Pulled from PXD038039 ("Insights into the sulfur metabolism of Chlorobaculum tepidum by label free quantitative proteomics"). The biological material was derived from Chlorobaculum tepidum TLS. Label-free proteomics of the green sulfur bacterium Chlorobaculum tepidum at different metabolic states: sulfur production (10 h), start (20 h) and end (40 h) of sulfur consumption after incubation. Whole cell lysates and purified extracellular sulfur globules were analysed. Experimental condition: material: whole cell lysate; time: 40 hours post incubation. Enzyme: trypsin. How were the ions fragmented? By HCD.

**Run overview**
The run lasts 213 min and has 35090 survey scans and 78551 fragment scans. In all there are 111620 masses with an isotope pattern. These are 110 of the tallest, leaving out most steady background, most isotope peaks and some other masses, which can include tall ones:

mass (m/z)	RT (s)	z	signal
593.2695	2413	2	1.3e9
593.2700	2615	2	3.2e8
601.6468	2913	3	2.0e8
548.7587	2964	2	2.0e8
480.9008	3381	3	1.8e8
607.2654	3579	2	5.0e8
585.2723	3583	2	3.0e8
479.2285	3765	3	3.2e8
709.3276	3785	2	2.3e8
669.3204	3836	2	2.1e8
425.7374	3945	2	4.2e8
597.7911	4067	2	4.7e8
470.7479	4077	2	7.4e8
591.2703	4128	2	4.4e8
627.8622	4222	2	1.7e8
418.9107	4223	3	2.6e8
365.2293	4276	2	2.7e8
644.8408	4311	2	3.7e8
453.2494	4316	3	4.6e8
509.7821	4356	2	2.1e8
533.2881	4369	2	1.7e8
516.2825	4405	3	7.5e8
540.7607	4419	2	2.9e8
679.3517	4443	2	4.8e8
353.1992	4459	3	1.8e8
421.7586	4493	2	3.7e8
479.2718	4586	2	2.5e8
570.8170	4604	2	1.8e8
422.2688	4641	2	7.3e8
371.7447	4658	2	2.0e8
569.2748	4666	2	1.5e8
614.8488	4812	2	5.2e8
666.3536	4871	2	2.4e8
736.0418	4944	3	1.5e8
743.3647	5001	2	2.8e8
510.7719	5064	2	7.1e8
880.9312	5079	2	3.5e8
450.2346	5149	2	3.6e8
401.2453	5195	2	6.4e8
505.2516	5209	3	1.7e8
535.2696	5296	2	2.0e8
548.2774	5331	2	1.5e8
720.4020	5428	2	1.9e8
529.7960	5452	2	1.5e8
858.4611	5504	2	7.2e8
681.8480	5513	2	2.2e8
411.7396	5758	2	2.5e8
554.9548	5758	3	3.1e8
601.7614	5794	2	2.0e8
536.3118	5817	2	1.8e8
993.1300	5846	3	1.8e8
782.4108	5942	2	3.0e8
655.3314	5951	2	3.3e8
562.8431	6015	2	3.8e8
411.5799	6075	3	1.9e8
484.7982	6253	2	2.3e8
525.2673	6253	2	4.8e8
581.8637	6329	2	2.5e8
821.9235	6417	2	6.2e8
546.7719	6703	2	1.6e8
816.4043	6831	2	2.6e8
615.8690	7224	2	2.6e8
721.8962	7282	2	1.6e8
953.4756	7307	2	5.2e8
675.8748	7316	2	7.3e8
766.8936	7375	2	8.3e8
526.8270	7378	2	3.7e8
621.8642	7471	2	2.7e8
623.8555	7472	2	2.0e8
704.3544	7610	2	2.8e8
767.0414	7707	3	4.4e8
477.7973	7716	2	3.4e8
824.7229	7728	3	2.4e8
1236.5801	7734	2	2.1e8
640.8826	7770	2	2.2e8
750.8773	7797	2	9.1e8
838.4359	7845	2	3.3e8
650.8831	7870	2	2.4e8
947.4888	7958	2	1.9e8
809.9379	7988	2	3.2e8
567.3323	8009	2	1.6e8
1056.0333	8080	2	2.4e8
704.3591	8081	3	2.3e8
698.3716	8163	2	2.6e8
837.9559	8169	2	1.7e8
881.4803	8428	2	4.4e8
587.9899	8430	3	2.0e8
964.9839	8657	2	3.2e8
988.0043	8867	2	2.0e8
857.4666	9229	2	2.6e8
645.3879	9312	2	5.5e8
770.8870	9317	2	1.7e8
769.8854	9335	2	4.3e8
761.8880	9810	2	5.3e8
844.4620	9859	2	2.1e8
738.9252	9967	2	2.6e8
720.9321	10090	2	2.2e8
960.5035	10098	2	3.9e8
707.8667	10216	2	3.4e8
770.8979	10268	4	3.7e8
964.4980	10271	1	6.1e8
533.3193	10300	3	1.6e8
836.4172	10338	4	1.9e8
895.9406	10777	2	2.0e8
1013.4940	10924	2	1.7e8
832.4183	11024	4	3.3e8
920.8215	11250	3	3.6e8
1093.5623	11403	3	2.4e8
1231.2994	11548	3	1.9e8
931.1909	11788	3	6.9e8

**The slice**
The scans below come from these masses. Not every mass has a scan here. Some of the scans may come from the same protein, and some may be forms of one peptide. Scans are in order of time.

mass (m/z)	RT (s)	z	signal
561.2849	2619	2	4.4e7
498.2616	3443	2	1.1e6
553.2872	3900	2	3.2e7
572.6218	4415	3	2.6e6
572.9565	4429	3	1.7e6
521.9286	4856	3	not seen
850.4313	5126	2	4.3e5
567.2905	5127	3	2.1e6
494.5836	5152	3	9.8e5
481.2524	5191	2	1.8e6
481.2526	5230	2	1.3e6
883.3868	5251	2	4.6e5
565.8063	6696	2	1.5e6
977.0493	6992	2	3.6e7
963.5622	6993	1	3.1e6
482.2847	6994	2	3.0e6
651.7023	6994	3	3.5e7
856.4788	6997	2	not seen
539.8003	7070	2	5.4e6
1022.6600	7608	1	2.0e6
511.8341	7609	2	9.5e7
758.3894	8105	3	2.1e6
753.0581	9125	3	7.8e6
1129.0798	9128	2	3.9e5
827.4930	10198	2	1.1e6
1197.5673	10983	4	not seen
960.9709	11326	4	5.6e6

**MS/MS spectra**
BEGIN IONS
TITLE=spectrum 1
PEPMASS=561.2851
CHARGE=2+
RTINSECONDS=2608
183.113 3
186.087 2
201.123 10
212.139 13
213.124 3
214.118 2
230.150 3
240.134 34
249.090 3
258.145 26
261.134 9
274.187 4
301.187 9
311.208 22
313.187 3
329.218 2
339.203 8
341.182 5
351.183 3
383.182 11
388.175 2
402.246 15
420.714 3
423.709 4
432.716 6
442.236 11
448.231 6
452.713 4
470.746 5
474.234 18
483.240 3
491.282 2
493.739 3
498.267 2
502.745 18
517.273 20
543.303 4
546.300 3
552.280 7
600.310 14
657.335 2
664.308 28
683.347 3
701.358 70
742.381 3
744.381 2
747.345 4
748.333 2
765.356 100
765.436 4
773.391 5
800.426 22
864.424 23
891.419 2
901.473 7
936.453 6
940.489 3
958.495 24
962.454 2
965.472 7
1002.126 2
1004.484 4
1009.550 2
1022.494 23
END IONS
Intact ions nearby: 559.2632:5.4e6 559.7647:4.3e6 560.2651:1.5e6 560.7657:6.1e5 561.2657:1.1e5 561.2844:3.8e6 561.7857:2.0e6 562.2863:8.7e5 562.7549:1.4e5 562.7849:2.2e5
Top hit: VGTVTM(ox)DQVR
Confidence: confident, 99%
From: Large ribosomal subunit protein uL11 (rplK, Q8KG19)
Fragment assignments:
- int TV-18, 183.113
- int TV, 201.123
- a3, 230.150
- b3-18, 240.134
- int TM(ox), 249.090
- b3, 258.145
- y2, 274.187
- b4-18, 339.203
- y6-64^2, 351.183
- y6^2, 383.182
- y3, 402.246
- y7-18^2, 423.709
- y7^2, 432.716
- y8-18^2, 474.234
- y8^2, 483.240
- y9-18^2, 502.745
- y4, 517.273
- parent-18^2, 552.280
- y5-64, 600.310
- y5, 664.308
- y6-64, 701.358
- y6-18, 747.345
- y6-17, 748.333
- y6, 765.356
- y7-64, 800.426
- y7, 864.424
- y8-64, 901.473
- y9-64, 958.495
- y8, 965.472
- y9-18, 1004.484
- y9, 1022.494

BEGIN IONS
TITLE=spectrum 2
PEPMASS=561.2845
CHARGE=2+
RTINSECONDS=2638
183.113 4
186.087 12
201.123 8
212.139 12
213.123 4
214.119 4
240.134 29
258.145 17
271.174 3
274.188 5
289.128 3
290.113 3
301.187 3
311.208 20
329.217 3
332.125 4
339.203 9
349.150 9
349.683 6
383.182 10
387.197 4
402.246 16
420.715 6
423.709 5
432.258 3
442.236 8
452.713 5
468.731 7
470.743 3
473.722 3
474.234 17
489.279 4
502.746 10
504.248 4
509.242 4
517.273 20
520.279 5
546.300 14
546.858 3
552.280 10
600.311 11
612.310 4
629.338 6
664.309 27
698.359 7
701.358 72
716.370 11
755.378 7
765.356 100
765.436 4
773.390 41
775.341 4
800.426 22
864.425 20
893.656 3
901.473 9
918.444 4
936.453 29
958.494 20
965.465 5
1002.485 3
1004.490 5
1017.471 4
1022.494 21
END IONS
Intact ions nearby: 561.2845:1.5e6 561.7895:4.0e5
Same precursor as scan 1. Recurring here: scan 1's y3, y4, y5, y6, y6^2, y7, y8 and y9.
Top hit: VGTVTM(ox)DQVR
Confidence: confident, 99%
From: Large ribosomal subunit protein uL11 (rplK, Q8KG19)
Fragment assignments:
- int TV-18, 183.113
- int TV, 201.123
- b3-18, 240.134
- b3, 258.145
- y2, 274.188
- b4-18, 339.203
- y6^2, 383.182
- y3, 402.246
- y7-18^2, 423.709
- y8-18^2, 474.234
- y9-18^2, 502.746
- y4, 517.273
- parent-18^2, 552.280
- y5-64, 600.311
- y5, 664.309
- y6-64, 701.358
- y6, 765.356
- y7-64, 800.426
- y7, 864.425
- y8-64, 901.473
- y9-64, 958.494
- y8, 965.465
- y9-18, 1004.490
- y9, 1022.494

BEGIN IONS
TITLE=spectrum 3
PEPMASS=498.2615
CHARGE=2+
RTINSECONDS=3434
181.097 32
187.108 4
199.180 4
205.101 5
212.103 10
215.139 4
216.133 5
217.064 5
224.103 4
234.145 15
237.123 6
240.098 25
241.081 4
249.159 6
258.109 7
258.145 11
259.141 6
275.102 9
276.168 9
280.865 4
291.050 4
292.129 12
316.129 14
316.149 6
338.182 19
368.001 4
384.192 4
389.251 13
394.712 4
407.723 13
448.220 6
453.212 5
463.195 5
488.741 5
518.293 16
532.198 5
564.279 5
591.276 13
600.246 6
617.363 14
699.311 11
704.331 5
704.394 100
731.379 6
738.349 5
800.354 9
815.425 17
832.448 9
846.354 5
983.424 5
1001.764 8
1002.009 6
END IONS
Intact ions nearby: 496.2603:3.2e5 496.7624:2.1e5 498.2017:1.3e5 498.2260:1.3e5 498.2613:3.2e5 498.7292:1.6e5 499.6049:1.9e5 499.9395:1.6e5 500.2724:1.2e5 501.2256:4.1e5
Top hit: YQSVEITR
Confidence: confident, 99%
From: Periplasmic heavy metal sensor (CT0276, Q8KFP6)
Fragment assignments:
- int SV, 187.108
- int IT, 215.139
- y2-17, 259.141
- b2-17, 275.102
- y2, 276.168
- b2, 292.129
- int SVE, 316.149
- y3, 389.251
- y7-18^2, 407.723
- y4, 518.293
- y5, 617.363
- y6, 704.394
- y7-17, 815.425
- y7, 832.448

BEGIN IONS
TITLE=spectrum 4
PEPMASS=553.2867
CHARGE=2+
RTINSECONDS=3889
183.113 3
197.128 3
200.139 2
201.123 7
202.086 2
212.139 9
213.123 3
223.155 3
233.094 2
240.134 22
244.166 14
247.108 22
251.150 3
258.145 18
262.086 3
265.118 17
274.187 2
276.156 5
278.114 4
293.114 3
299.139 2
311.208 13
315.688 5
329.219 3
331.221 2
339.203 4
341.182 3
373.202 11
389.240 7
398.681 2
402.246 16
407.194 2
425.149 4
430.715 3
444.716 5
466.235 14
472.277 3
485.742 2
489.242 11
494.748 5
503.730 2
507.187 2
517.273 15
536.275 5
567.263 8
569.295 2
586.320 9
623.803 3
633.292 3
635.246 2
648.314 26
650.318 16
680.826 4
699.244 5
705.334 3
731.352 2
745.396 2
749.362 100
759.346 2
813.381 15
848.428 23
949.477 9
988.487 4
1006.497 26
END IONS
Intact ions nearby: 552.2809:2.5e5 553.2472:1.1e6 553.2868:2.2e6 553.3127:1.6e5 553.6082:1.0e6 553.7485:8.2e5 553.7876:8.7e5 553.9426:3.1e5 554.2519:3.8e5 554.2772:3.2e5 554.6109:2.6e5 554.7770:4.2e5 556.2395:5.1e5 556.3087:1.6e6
Against scan 2, this peptide measures about 16.00 Da lighter. Shared peaks include that scan's b3, y2, y3 and y4. Moved by the same mass: scan 2's y5 to 648.314, y6 to 749.362, y7 to 848.428, y8 to 949.477, y9 to 1006.497.
Top hit: VGTVTMDQVR
Confidence: confident, 99%
From: Large ribosomal subunit protein uL11 (rplK, Q8KG19)
Fragment assignments:
- int TV-18, 183.113
- int TV, 201.123
- int TM, 233.094
- b3-18, 240.134
- b3, 258.145
- y2, 274.187
- b4-18, 339.203
- y3, 402.246
- y8-18^2, 466.235
- y9-18^2, 494.748
- y4, 517.273
- y5, 648.314
- y6-18, 731.352
- y6, 749.362
- y7, 848.428
- y8, 949.477
- y9-18, 988.487
- y9, 1006.497
Looks chimeric with: EYYNM(ox)LEK, charge 2, m/z 553.25; its peaks: y2 276.156, b2 293.114, y3 389.240, y4 536.275, y5 650.318, y6 813.381

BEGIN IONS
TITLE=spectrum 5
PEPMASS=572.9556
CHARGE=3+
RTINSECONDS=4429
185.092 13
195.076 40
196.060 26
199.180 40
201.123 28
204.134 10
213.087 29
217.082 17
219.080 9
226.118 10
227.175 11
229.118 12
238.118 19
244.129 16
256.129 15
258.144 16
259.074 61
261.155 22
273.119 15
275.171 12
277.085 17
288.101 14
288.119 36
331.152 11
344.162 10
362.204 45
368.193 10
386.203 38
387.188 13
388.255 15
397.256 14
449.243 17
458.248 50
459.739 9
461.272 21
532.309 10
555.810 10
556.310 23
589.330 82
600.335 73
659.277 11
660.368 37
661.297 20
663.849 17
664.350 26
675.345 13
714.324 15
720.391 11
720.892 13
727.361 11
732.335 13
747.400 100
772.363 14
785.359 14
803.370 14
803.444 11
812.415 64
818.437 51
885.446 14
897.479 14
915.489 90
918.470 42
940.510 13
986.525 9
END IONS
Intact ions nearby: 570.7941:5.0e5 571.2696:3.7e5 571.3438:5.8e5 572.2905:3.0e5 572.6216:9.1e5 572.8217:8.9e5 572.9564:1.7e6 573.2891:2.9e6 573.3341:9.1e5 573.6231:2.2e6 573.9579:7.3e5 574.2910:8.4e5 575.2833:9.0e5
Top hit: EM(ox)ISEAVKPDPDLQK selected as M+1
Confidence: confident, 99%
From: Periplasmic heavy metal sensor (CT0276, Q8KFP6)
Fragment assignments:
- b2-64, 213.087
- y2-17, 258.144
- b2-18, 259.074
- y2, 275.171
- b2, 277.085
- int SEA, 288.119
- int SEAV, 387.188
- y3, 388.255
- y10^2, 555.810
- y10^2 M+1, 556.310
- y5, 600.335
- y12^2, 663.849
- y12^2 M+1, 664.350
- y13^2, 720.391
- y13^2 M+1, 720.892
- y7, 812.415
- y8, 940.510

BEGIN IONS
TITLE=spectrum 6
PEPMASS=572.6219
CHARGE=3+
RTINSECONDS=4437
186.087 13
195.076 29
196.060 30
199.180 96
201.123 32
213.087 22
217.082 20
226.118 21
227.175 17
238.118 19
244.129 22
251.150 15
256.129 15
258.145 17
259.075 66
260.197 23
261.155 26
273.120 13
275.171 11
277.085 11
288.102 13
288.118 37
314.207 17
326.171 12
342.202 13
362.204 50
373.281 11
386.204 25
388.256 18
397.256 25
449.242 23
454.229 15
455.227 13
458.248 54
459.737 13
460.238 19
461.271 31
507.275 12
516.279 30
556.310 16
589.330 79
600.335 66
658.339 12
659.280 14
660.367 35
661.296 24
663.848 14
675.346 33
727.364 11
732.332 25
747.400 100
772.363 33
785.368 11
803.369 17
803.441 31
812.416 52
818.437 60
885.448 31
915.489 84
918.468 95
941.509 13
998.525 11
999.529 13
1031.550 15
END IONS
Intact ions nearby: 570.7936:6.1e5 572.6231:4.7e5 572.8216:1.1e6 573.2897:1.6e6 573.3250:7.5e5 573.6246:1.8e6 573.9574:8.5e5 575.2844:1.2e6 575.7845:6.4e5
Top hit: EM(ox)ISEAVKPDPDLQK
Confidence: confident, 99%
From: Periplasmic heavy metal sensor (CT0276, Q8KFP6)
Fragment assignments:
- b2-64, 213.087
- y2-17, 258.145
- b2-18, 259.075
- y2, 275.171
- b2, 277.085
- b3-64, 326.171
- y3, 388.256
- y5, 600.335
- y12^2, 663.848
- y7, 812.416
Looks chimeric with: LLDKYDHLK, charge 2, m/z 572.82; its peaks: b2 227.175, y2 260.197, b3 342.202, y3 397.256, y5 675.346, y6 803.441, b7 885.448, y7 918.468, b8 998.525, y8 1031.550

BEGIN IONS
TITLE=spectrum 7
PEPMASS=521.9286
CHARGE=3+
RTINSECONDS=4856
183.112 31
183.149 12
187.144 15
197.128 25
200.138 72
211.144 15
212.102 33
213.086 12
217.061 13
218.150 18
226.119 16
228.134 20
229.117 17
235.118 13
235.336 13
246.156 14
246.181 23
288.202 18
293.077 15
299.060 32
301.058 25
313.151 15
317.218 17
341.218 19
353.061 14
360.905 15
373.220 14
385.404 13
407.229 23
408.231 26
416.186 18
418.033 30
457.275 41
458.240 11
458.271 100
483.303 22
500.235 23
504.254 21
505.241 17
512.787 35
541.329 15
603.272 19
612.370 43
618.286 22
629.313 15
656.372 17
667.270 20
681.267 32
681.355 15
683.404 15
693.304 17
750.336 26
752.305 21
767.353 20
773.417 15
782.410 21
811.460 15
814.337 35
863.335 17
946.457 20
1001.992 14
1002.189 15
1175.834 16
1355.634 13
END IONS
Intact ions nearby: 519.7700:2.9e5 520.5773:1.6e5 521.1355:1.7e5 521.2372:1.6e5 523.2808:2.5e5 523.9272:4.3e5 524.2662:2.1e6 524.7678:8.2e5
Top hit: no confident match

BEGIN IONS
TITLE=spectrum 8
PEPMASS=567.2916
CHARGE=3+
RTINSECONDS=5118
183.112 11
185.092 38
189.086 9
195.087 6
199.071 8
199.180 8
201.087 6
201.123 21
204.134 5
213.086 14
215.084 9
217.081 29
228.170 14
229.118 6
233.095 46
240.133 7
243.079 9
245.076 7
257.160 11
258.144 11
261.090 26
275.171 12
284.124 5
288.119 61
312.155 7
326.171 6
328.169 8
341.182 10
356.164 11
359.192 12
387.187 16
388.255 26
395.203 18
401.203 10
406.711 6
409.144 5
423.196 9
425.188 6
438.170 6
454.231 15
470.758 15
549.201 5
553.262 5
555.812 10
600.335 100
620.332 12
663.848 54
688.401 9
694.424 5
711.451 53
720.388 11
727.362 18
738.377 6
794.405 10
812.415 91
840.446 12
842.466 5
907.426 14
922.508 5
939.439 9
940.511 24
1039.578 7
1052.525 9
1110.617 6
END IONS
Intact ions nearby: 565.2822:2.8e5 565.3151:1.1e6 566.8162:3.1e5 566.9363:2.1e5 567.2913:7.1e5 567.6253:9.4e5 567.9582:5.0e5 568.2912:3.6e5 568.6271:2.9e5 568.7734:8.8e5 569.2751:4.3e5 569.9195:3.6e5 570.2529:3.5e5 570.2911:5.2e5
Relative to scan 6, this peptide measures about 15.99 Da lighter. Shared peaks include scan 6's y2, y3, y5, y7 and y12^2. Shifted by that mass: that scan's b2 to 261.090.
Top hit: EMISEAVKPDPDLQK
Confidence: confident, 99%
From: Periplasmic heavy metal sensor (CT0276, Q8KFP6)
Fragment assignments:
- int IS-18, 183.112
- int PD-28, 185.092
- int SE-28, 189.086
- int SE-18, 199.071
- int EA, 201.087
- int IS, 201.123
- int PD, 213.086
- int SE, 217.081
- int VK, 228.170
- int DL, 229.118
- a2, 233.095
- b2-18, 243.079
- y2-18, 257.160
- y2-17, 258.144
- b2, 261.090
- y2, 275.171
- int SEA, 288.119
- int PDL, 326.171
- int KPD, 341.182
- b3-18, 356.164
- int SEAV, 387.187
- y3, 388.255
- int ISEA, 401.203
- y7^2, 406.711
- int PDLQ, 454.231
- y8^2, 470.758
- y10^2, 555.812
- y5, 600.335
- y11^2, 620.332
- y12^2, 663.848
- y13^2, 720.388
- y7-18, 794.405
- y7, 812.415
- y8-18, 922.508
- y8, 940.511
- y9, 1039.578
- y10, 1110.617

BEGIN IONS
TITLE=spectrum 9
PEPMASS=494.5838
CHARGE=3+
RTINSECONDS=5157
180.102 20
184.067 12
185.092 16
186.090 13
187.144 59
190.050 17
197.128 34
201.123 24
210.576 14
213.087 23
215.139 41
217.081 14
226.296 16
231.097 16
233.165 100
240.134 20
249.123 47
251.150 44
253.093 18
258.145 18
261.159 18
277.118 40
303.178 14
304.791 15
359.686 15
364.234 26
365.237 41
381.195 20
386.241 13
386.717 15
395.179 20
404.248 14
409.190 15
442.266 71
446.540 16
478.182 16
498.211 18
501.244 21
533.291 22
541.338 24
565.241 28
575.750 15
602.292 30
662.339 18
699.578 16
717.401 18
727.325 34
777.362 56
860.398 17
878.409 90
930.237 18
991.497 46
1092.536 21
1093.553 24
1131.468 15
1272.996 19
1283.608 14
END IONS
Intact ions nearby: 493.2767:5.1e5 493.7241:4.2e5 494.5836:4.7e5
Top hit: LFETLTDEEKEK
Confidence: confident, 99%
From: EntD/Gsp/HetI/Sfp family protein (CT2196, Q8KAG6)
Fragment assignments:
- a2, 233.165
- y2-18, 258.145
- b2, 261.159
- y3-18, 386.241
- y3, 404.248
- y4, 533.291
- y10-18^2, 602.292
- y5, 662.339
- y6, 777.362
- y7-18, 860.398
- y7, 878.409
- y8, 991.497
- y9, 1092.536

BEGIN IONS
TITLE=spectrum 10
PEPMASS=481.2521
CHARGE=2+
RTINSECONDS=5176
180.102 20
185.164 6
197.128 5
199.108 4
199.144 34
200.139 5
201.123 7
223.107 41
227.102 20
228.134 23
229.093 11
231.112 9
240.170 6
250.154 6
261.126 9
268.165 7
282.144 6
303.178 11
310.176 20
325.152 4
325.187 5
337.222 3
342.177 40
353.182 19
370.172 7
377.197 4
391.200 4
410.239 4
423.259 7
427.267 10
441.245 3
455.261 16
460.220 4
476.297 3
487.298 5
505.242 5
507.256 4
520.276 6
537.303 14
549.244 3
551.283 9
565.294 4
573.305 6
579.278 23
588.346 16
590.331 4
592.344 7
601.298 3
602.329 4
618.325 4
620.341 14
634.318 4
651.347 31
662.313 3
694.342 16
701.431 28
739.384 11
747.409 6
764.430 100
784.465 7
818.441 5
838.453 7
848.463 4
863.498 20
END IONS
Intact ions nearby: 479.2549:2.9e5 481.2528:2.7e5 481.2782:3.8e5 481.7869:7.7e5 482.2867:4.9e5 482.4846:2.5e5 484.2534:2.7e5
Top hit: GPIPPSAPEP
Confidence: possible, 60%
From: Periplasmic heavy metal sensor (CT0276, Q8KFP6), if the peptide is right
Fragment assignments:
- y2-18, 227.102
- a3, 240.170
- b3-18, 250.154
- b3, 268.165
- y6-18, 579.278
- a7, 592.344
- b7-18, 602.329
- b7, 620.341
- y7, 694.342
Looks chimeric with: VVLNNLYK, charge 2, m/z 481.79; its peaks: b2 199.144, y2 310.176, y3 423.259, y4 537.303, y5 651.347, y6 764.430, y7 863.498

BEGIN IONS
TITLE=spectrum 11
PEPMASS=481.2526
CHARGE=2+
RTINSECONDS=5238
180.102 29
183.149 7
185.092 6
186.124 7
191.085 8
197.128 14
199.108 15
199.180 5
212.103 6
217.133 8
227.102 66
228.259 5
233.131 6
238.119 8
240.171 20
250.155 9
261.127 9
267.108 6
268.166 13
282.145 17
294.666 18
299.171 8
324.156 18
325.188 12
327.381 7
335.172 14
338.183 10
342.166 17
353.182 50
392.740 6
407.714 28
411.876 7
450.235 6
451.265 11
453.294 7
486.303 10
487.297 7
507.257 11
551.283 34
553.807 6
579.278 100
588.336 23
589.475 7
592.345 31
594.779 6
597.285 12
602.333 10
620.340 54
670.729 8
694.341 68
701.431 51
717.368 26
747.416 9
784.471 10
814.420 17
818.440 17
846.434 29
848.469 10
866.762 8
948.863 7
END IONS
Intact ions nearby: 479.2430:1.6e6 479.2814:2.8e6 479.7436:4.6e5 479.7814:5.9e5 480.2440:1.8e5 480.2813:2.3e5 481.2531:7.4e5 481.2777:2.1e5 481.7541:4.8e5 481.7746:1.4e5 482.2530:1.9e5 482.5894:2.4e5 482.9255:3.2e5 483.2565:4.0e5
Top hit: GPIPPSAPEP
Confidence: probable, 90%
From: Periplasmic heavy metal sensor (CT0276, Q8KFP6)
Fragment assignments:
- y2-18, 227.102
- a3, 240.171
- b3-18, 250.155
- b3, 268.166
- int PPS, 282.145
- y3-18, 324.156
- y3, 342.166
- int PPSA, 353.182
- int PPSAP, 450.235
- y6-18, 579.278
- a7, 592.345
- y6, 597.285
- b7-18, 602.333
- b7, 620.340
- y7, 694.341
- a9, 818.440
- b9, 846.434

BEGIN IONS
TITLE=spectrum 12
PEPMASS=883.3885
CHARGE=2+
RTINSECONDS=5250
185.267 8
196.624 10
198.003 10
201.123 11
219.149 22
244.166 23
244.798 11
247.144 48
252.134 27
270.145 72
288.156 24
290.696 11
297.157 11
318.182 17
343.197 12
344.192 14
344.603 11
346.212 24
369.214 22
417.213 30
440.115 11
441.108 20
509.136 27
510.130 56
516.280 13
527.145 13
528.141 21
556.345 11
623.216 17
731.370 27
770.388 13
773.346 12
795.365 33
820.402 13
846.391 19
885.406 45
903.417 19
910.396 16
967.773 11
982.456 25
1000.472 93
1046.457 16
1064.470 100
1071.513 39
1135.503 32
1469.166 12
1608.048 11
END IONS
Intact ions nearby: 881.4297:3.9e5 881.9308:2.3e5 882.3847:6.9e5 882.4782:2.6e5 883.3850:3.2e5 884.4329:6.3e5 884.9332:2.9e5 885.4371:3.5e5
Top hit: not identified

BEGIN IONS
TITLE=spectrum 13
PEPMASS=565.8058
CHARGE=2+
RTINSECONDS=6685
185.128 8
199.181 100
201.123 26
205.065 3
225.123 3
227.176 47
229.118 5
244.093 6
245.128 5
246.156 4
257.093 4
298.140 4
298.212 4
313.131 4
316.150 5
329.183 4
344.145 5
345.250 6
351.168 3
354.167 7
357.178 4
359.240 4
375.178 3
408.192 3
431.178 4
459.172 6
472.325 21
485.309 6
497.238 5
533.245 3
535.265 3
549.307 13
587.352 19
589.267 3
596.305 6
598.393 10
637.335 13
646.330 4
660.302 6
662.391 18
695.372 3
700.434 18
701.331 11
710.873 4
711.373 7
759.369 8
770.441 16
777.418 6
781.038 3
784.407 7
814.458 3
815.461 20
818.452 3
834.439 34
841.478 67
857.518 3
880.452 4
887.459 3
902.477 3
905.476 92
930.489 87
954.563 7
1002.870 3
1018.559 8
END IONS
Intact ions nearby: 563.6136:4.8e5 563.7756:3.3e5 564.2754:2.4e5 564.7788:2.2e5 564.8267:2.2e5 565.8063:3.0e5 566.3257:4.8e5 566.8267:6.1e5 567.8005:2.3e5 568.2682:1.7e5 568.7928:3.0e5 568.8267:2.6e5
Top hit: TVDDIDLLAR
Confidence: confident, 99%
From: EntD/Gsp/HetI/Sfp family protein (CT2196, Q8KAG6)
Fragment assignments:
- b2, 201.123
- y2, 246.156
- b3-18, 298.140
- b3, 316.150
- int DDI, 344.145
- y3, 359.240
- b4, 431.178
- int DDID, 459.172
- y4, 472.325
- y5, 587.352
- y6, 700.434
- y7, 815.461
- y8, 930.489
Looks chimeric with: LLAGDIGM(ox)VVK, charge 2, m/z 566.33; its peaks: b2 227.176, b3 298.212, y3 345.250, y5 549.307, y6 662.391, y7 777.418, y8 834.439, y9 905.476, y10 1018.559

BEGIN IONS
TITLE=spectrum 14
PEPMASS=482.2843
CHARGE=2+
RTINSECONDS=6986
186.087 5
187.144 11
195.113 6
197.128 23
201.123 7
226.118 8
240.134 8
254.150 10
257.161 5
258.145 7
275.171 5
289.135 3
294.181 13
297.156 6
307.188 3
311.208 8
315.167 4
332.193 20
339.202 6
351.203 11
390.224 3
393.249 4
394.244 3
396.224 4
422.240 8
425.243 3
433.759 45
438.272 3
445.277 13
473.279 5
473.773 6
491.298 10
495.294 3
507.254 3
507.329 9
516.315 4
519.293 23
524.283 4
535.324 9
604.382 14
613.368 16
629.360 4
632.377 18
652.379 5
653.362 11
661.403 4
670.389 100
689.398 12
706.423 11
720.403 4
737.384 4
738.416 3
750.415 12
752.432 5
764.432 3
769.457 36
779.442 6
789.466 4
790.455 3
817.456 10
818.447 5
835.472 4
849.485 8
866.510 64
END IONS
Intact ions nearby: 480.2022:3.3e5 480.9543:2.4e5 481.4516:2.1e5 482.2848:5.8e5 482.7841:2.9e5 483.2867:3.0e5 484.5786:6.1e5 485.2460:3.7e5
Top hit: PPVGPALGQK
Confidence: confident, 99%
From: Large ribosomal subunit protein uL11 (rplK, Q8KG19)
Fragment assignments:
- int GQ, 186.087
- b2, 195.113
- int PV, 197.128
- int GPA, 226.118
- int PVG, 254.150
- y2-18, 257.161
- y2-17, 258.145
- y2, 275.171
- b3, 294.181
- y6^2, 307.188
- y3-17, 315.167
- y3, 332.193
- int GPAL, 339.202
- b4, 351.203
- int PVGPA, 422.240
- y9-17^2, 425.243
- y9^2, 433.759
- y4, 445.277
- parent-18^2, 473.279
- parent-17^2, 473.773
- a6, 491.298
- y5, 516.315
- b6, 519.293
- int PVGPAL, 535.324
- a7, 604.382
- y6, 613.368
- b7, 632.377
- y7-17, 653.362
- a8, 661.403
- y7, 670.389
- b8, 689.398
- y8-17, 752.432
- y8, 769.457
- a9, 789.466
- b9, 817.456
- y9-17, 849.485
- y9, 866.510

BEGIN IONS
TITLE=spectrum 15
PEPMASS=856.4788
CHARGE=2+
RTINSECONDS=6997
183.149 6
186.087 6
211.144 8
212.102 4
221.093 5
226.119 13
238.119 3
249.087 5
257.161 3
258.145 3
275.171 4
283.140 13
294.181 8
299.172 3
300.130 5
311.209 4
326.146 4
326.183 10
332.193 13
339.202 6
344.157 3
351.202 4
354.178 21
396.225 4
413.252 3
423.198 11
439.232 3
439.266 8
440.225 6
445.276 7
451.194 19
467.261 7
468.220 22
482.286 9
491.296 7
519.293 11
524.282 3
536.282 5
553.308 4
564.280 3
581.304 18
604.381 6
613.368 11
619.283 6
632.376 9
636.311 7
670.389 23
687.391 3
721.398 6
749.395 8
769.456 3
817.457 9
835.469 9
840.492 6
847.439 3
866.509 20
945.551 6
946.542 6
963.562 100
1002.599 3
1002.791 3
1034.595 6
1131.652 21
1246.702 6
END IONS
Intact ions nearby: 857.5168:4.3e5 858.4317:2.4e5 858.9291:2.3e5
Compared with scan 14, the neutral mass is about 748.39 Da heavier. Recurring here: that scan's y2, y3, y4, y6, y7, y8 and y9.
Top hit: IPAGGANPAPPVGPALGQK
Confidence: confident, 99%
From: Large ribosomal subunit protein uL11 (rplK, Q8KG19)
Fragment assignments:
- a2, 183.149
- int AN, 186.087
- b2, 211.144
- int NP, 212.102
- int PAG, 226.119
- y2-18, 257.161
- y2-17, 258.145
- y2, 275.171
- int ANP, 283.140
- int PPV, 294.181
- int LGQ, 299.172
- int GGAN, 300.130
- a4, 311.209
- y3, 332.193
- b4, 339.202
- int PPVG, 351.202
- int ANPA, 354.178
- b5, 396.225
- a6, 439.266
- y4, 445.276
- b6, 467.261
- int PAGGAN, 468.220
- y10^2, 482.286
- int PAPPVG, 519.293
- a7, 553.308
- b7-17, 564.280
- b7, 581.304
- y6, 613.368
- y7, 670.389
- a9, 721.398
- b9, 749.395
- y8, 769.456
- y9, 866.509
- y10-17, 946.542
- y10, 963.562
- y11, 1034.595
- y12, 1131.652

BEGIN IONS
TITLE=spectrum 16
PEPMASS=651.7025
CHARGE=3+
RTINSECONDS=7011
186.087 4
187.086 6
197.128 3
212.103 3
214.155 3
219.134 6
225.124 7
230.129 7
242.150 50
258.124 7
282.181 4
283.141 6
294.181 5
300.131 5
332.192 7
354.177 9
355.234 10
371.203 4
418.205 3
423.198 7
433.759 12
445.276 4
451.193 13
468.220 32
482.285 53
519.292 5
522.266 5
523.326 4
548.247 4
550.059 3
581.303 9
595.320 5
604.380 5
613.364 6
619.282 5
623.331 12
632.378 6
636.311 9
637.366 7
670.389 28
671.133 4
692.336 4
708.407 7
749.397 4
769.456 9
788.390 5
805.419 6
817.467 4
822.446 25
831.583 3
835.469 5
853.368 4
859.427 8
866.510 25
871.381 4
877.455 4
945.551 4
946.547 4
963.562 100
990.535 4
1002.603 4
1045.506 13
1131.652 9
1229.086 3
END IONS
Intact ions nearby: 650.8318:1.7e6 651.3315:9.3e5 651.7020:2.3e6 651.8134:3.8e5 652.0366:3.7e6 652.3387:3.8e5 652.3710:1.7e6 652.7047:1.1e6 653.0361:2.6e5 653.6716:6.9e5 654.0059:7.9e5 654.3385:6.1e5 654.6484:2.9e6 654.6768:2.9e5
Relative to scan 15, the neutral mass is about 241.14 Da heavier. Shared peaks include scan 15's y4, y6, y7, y8, y9, y10, y10^2 and y12. Shifted by that mass: that scan's b5 to 637.366 (b7 here), b6 to 708.407 (b8 here), b7 to 822.446 (b9 here), b9 to 990.535 (b11 here).
Top hit: LQIPAGGANPAPPVGPALGQK
Confidence: confident, 99%
From: Large ribosomal subunit protein uL11 (rplK, Q8KG19)
Fragment assignments:
- int AN, 186.087
- int PV, 197.128
- int NP, 212.103
- a2, 214.155
- b2-17, 225.124
- b2, 242.150
- int IPA, 282.181
- int ANP, 283.141
- int PPV, 294.181
- int GGAN, 300.131
- y3, 332.192
- int ANPA, 354.177
- b3, 355.234
- y9^2, 433.759
- y4, 445.276
- int PAGGAN, 468.220
- y10^2, 482.285
- int PAPPVG, 519.292
- b5, 523.326
- y6, 613.364
- b7, 637.366
- y7, 670.389
- b8, 708.407
- y8, 769.456
- b9-17, 805.419
- b9, 822.446
- y9, 866.510
- y10, 963.562
- b11, 990.535
- y12, 1131.652

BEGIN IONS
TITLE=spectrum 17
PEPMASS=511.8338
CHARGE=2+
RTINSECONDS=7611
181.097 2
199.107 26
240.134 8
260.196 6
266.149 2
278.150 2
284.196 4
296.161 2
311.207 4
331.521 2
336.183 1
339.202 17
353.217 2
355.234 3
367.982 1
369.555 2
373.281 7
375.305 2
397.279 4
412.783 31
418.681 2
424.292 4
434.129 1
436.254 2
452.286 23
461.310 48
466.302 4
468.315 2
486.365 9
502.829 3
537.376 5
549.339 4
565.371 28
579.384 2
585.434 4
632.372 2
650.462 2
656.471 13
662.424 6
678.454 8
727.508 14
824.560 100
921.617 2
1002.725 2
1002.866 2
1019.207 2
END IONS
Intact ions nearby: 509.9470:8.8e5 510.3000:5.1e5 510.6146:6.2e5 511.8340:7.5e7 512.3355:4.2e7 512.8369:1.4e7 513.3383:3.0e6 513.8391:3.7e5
Top hit: TPPAAVLLLK
Confidence: confident, 99%
From: Large ribosomal subunit protein uL11 (rplK, Q8KG19)
Fragment assignments:
- b2-18, 181.097
- b2, 199.107
- int PAA, 240.134
- y2, 260.196
- int PPA, 266.149
- b3-18, 278.150
- int AVL, 284.196
- b3, 296.161
- int PAAV, 339.202
- int AAVL, 355.234
- y3, 373.281
- int AVLL, 397.279
- y8^2, 412.783
- int PPAAV, 436.254
- int PAAVL, 452.286
- y9^2, 461.310
- y4, 486.365
- parent-18^2, 502.829
- int PPAAVL, 549.339
- int PAAVLL, 565.371
- y5, 585.434
- b7-18, 632.372
- y6, 656.471
- y7, 727.508
- y8, 824.560
- y9, 921.617

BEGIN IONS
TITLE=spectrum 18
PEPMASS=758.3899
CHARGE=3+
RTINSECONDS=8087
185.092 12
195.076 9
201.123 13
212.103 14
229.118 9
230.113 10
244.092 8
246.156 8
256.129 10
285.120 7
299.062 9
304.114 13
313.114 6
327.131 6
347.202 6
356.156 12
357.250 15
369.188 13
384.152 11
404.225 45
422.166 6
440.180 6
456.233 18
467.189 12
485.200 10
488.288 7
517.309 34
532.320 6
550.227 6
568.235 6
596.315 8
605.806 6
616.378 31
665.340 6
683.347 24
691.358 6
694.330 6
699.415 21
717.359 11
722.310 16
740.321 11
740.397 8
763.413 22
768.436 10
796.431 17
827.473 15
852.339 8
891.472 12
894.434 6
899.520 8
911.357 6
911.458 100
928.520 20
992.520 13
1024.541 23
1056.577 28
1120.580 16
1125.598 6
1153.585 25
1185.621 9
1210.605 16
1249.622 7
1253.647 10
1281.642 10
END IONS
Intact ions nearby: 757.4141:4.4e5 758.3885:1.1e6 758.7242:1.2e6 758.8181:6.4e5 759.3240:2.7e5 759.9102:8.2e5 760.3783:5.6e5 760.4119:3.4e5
Top hit: RPDLNSIDLEGATQM(ox)VIGTAR
Confidence: confident, 99%
From: Large ribosomal subunit protein uL11 (rplK, Q8KG19)
Fragment assignments:
- int SI, 201.123
- int TQ-18, 212.103
- int DL, 229.118
- int TQ, 230.113
- y2, 246.156
- y3, 347.202
- b3, 369.188
- y4, 404.225
- b8^2, 456.233
- y5, 517.309
- b5, 596.315
- b11^2, 605.806
- y6, 616.378
- b6-18, 665.340
- b6, 683.347
- y7-64, 699.415
- y7, 763.413
- a7, 768.436
- b7, 796.431
- y8-64, 827.473
- y8, 891.472
- b8-17, 894.434
- b8, 911.458
- y9-64, 928.520
- y9, 992.520
- b9, 1024.541
- y11-64, 1056.577
- y11, 1120.580
- b10, 1153.585
- y12-64, 1185.621
- b11, 1210.605
- y12, 1249.622
- a12, 1253.647
- b12, 1281.642

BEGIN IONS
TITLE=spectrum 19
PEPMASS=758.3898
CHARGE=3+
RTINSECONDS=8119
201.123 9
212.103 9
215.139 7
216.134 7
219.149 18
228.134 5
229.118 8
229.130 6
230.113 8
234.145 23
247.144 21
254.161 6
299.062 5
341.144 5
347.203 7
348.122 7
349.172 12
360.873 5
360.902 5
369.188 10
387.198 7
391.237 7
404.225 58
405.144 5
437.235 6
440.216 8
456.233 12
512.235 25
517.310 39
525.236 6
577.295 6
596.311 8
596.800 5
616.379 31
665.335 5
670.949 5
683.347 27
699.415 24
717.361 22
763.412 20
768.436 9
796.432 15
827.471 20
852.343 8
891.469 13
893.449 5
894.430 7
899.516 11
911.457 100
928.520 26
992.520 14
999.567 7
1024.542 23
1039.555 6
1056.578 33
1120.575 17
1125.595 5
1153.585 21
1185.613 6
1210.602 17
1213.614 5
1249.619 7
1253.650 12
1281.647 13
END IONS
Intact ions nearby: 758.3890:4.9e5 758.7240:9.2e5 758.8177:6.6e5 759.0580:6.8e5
The same precursor as scan 18. Recurring here: scan 18's y4, y5, y6, y7, y8, y9, y11 and y12.
Top hit: RPDLNSIDLEGATQM(ox)VIGTAR
Confidence: confident, 99%
From: Large ribosomal subunit protein uL11 (rplK, Q8KG19)
Fragment assignments:
- int SI, 201.123
- int TQ-18, 212.103
- int LN, 228.134
- int DL, 229.118
- y2-17, 229.130
- int TQ, 230.113
- b2, 254.161
- y3, 347.203
- b3, 369.188
- y4-17, 387.198
- y4, 404.225
- y8-18^2, 437.235
- int PDLN, 440.216
- b8^2, 456.233
- y5, 517.310
- b10^2, 577.295
- b5, 596.311
- b11-18^2, 596.800
- y6, 616.379
- b6-18, 665.335
- b6, 683.347
- y7-64, 699.415
- y7, 763.412
- a7, 768.436
- b7, 796.432
- y8-64, 827.471
- y8, 891.469
- b8-18, 893.449
- b8-17, 894.430
- b8, 911.457
- y9-64, 928.520
- y9, 992.520
- b9, 1024.542
- y11-64, 1056.578
- y11, 1120.575
- a10, 1125.595
- b10, 1153.585
- b11, 1210.602
- y12, 1249.619
- a12, 1253.650
- b12, 1281.647

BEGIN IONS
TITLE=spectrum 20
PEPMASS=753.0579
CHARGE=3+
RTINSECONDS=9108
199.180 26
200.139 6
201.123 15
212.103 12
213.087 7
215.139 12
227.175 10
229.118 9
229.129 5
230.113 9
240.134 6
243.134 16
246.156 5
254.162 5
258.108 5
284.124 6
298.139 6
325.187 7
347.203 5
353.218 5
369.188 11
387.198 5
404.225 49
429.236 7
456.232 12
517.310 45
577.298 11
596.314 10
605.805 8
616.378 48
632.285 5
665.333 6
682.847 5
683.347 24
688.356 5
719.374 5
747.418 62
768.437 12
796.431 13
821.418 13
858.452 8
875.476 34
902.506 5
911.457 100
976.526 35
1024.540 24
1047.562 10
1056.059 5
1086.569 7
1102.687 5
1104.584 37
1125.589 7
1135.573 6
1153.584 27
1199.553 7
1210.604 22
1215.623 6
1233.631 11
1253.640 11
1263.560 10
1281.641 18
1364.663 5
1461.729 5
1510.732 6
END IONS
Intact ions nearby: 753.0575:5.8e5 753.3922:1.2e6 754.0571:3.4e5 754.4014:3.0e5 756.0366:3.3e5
Compared with scan 19, this peptide measures about 16.00 Da lighter. Shared peaks include that scan's b10, b10^2, b11, b12, y3, y4, y5 and y6. Moved by the same mass: scan 19's y7 to 747.418, y8 to 875.476, y9 to 976.526, y11 to 1104.584, y12 to 1233.631.
Top hit: RPDLNSIDLEGATQMVIGTAR
Confidence: confident, 99%
From: Large ribosomal subunit protein uL11 (rplK, Q8KG19)
Fragment assignments:
- int SI, 201.123
- int TQ-18, 212.103
- int PD, 213.087
- int LE-28, 215.139
- int DL, 229.118
- y2-17, 229.129
- int TQ, 230.113
- int LE, 243.134
- y2, 246.156
- b2, 254.162
- int EGA, 258.108
- y3, 347.203
- b3, 369.188
- y4-17, 387.198
- y4, 404.225
- y8-18^2, 429.236
- b8^2, 456.232
- y5, 517.310
- b10^2, 577.298
- b5, 596.314
- b11^2, 605.805
- y6, 616.378
- b6-18, 665.333
- b13-18^2, 682.847
- b6, 683.347
- y7, 747.418
- a7, 768.437
- b7, 796.431
- y8-17, 858.452
- y8, 875.476
- b8, 911.457
- y9, 976.526
- b9, 1024.540
- y10, 1047.562
- y11-18, 1086.569
- y11, 1104.584
- a10, 1125.589
- b10-18, 1135.573
- b10, 1153.584
- b11, 1210.604
- y12-18, 1215.623
- y12, 1233.631
- a12, 1253.640
- b12, 1281.641
- y14, 1461.729

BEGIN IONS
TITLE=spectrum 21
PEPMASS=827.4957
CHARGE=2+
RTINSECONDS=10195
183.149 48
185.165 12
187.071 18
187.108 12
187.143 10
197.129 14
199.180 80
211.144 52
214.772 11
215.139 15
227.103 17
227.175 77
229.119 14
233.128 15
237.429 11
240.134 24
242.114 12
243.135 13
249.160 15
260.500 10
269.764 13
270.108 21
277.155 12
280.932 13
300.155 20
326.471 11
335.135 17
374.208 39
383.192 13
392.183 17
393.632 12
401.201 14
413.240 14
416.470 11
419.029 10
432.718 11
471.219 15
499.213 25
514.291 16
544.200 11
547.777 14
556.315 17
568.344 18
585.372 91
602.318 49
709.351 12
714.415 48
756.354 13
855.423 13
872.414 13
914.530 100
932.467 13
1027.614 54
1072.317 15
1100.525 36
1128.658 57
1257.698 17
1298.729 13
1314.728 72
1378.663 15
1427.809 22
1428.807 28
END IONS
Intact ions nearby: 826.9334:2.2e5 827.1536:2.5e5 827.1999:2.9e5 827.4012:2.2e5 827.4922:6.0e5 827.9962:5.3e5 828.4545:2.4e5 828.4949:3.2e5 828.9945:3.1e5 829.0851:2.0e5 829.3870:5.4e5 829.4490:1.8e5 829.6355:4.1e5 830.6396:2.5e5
Top hit: LLLGETLSIEPSLIR
Confidence: confident, 99%
From: EntD/Gsp/HetI/Sfp family protein (CT2196, Q8KAG6)
Fragment assignments:
- int GE, 187.071
- int TL-28, 187.143
- int TL-18, 197.129
- a2, 199.180
- int TL, 215.139
- int EP, 227.103
- b2, 227.175
- int IE, 243.135
- int LGE, 300.155
- int LGET, 401.201
- int LLGE, 413.240
- y5-17, 568.344
- y5, 585.372
- y6, 714.415
- y8, 914.530
- y9, 1027.614
- y10, 1128.658
- y11, 1257.698
- y12, 1314.728
- y13, 1427.809
- y13 M+1, 1428.807

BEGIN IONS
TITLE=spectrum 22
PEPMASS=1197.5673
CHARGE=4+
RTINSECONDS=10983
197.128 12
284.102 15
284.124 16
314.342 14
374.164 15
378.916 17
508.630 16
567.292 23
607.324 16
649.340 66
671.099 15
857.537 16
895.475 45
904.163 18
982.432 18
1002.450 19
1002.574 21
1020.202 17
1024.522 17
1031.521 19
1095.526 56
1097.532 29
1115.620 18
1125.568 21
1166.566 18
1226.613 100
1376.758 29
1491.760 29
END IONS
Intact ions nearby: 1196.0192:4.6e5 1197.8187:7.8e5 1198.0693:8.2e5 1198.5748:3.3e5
Top hit: unknown

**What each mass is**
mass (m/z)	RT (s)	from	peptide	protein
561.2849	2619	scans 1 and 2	VGTVTM(ox)DQVR	rplK
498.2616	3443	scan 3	YQSVEITR	Periplasmic heavy metal sensor (Q8KFP6)
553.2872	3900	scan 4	VGTVTMDQVR	rplK
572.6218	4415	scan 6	EM(ox)ISEAVKPDPDLQK	Periplasmic heavy metal sensor (Q8KFP6)
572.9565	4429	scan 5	EM(ox)ISEAVKPDPDLQK selected as M+1	Periplasmic heavy metal sensor (Q8KFP6)
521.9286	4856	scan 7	no label	-
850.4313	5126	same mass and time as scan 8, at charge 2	EMISEAVKPDPDLQK	Periplasmic heavy metal sensor (Q8KFP6)
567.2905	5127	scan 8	EMISEAVKPDPDLQK	Periplasmic heavy metal sensor (Q8KFP6)
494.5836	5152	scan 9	LFETLTDEEKEK	EntD/Gsp/HetI/Sfp family protein (Q8KAG6)
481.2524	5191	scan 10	GPIPPSAPEP (uncertain)	Periplasmic heavy metal sensor (Q8KFP6), if the peptide is right
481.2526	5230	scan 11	GPIPPSAPEP	Periplasmic heavy metal sensor (Q8KFP6)
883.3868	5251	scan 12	no label	-
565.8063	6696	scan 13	TVDDIDLLAR	EntD/Gsp/HetI/Sfp family protein (Q8KAG6)
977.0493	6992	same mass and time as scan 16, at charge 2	LQIPAGGANPAPPVGPALGQK	rplK
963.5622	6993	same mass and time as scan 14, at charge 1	PPVGPALGQK	rplK
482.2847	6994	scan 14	PPVGPALGQK	rplK
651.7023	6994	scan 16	LQIPAGGANPAPPVGPALGQK	rplK
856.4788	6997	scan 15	IPAGGANPAPPVGPALGQK	rplK
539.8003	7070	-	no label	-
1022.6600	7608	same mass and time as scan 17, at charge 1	TPPAAVLLLK	rplK
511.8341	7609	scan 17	TPPAAVLLLK	rplK
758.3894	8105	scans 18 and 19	RPDLNSIDLEGATQM(ox)VIGTAR	rplK
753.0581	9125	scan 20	RPDLNSIDLEGATQMVIGTAR	rplK
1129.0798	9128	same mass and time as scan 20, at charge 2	RPDLNSIDLEGATQMVIGTAR	rplK
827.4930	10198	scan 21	LLLGETLSIEPSLIR	EntD/Gsp/HetI/Sfp family protein (Q8KAG6)
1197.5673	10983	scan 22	no label	-
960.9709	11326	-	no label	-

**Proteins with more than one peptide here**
- Scans 1, 2, 4, 14, 15, 16, 17, 18, 19 and 20: 6 peptides of Large ribosomal subunit protein uL11 (rplK, Q8KG19). These scans cover residues 11-31, 72-81, 97-106 and 113-133 of its 141 residues.
- Scans 3, 5, 6, 8 and 11: 3 peptides of Periplasmic heavy metal sensor (CT0276, Q8KFP6). These scans cover residues 14-21, 68-82 and 153-162 of its 162 residues. Scan 10 may belong here too.
- Scans 9, 13 and 21: 3 peptides of EntD/Gsp/HetI/Sfp family protein (CT2196, Q8KAG6). These scans cover residues 26-37, 59-73 and 122-131 of its 242 residues.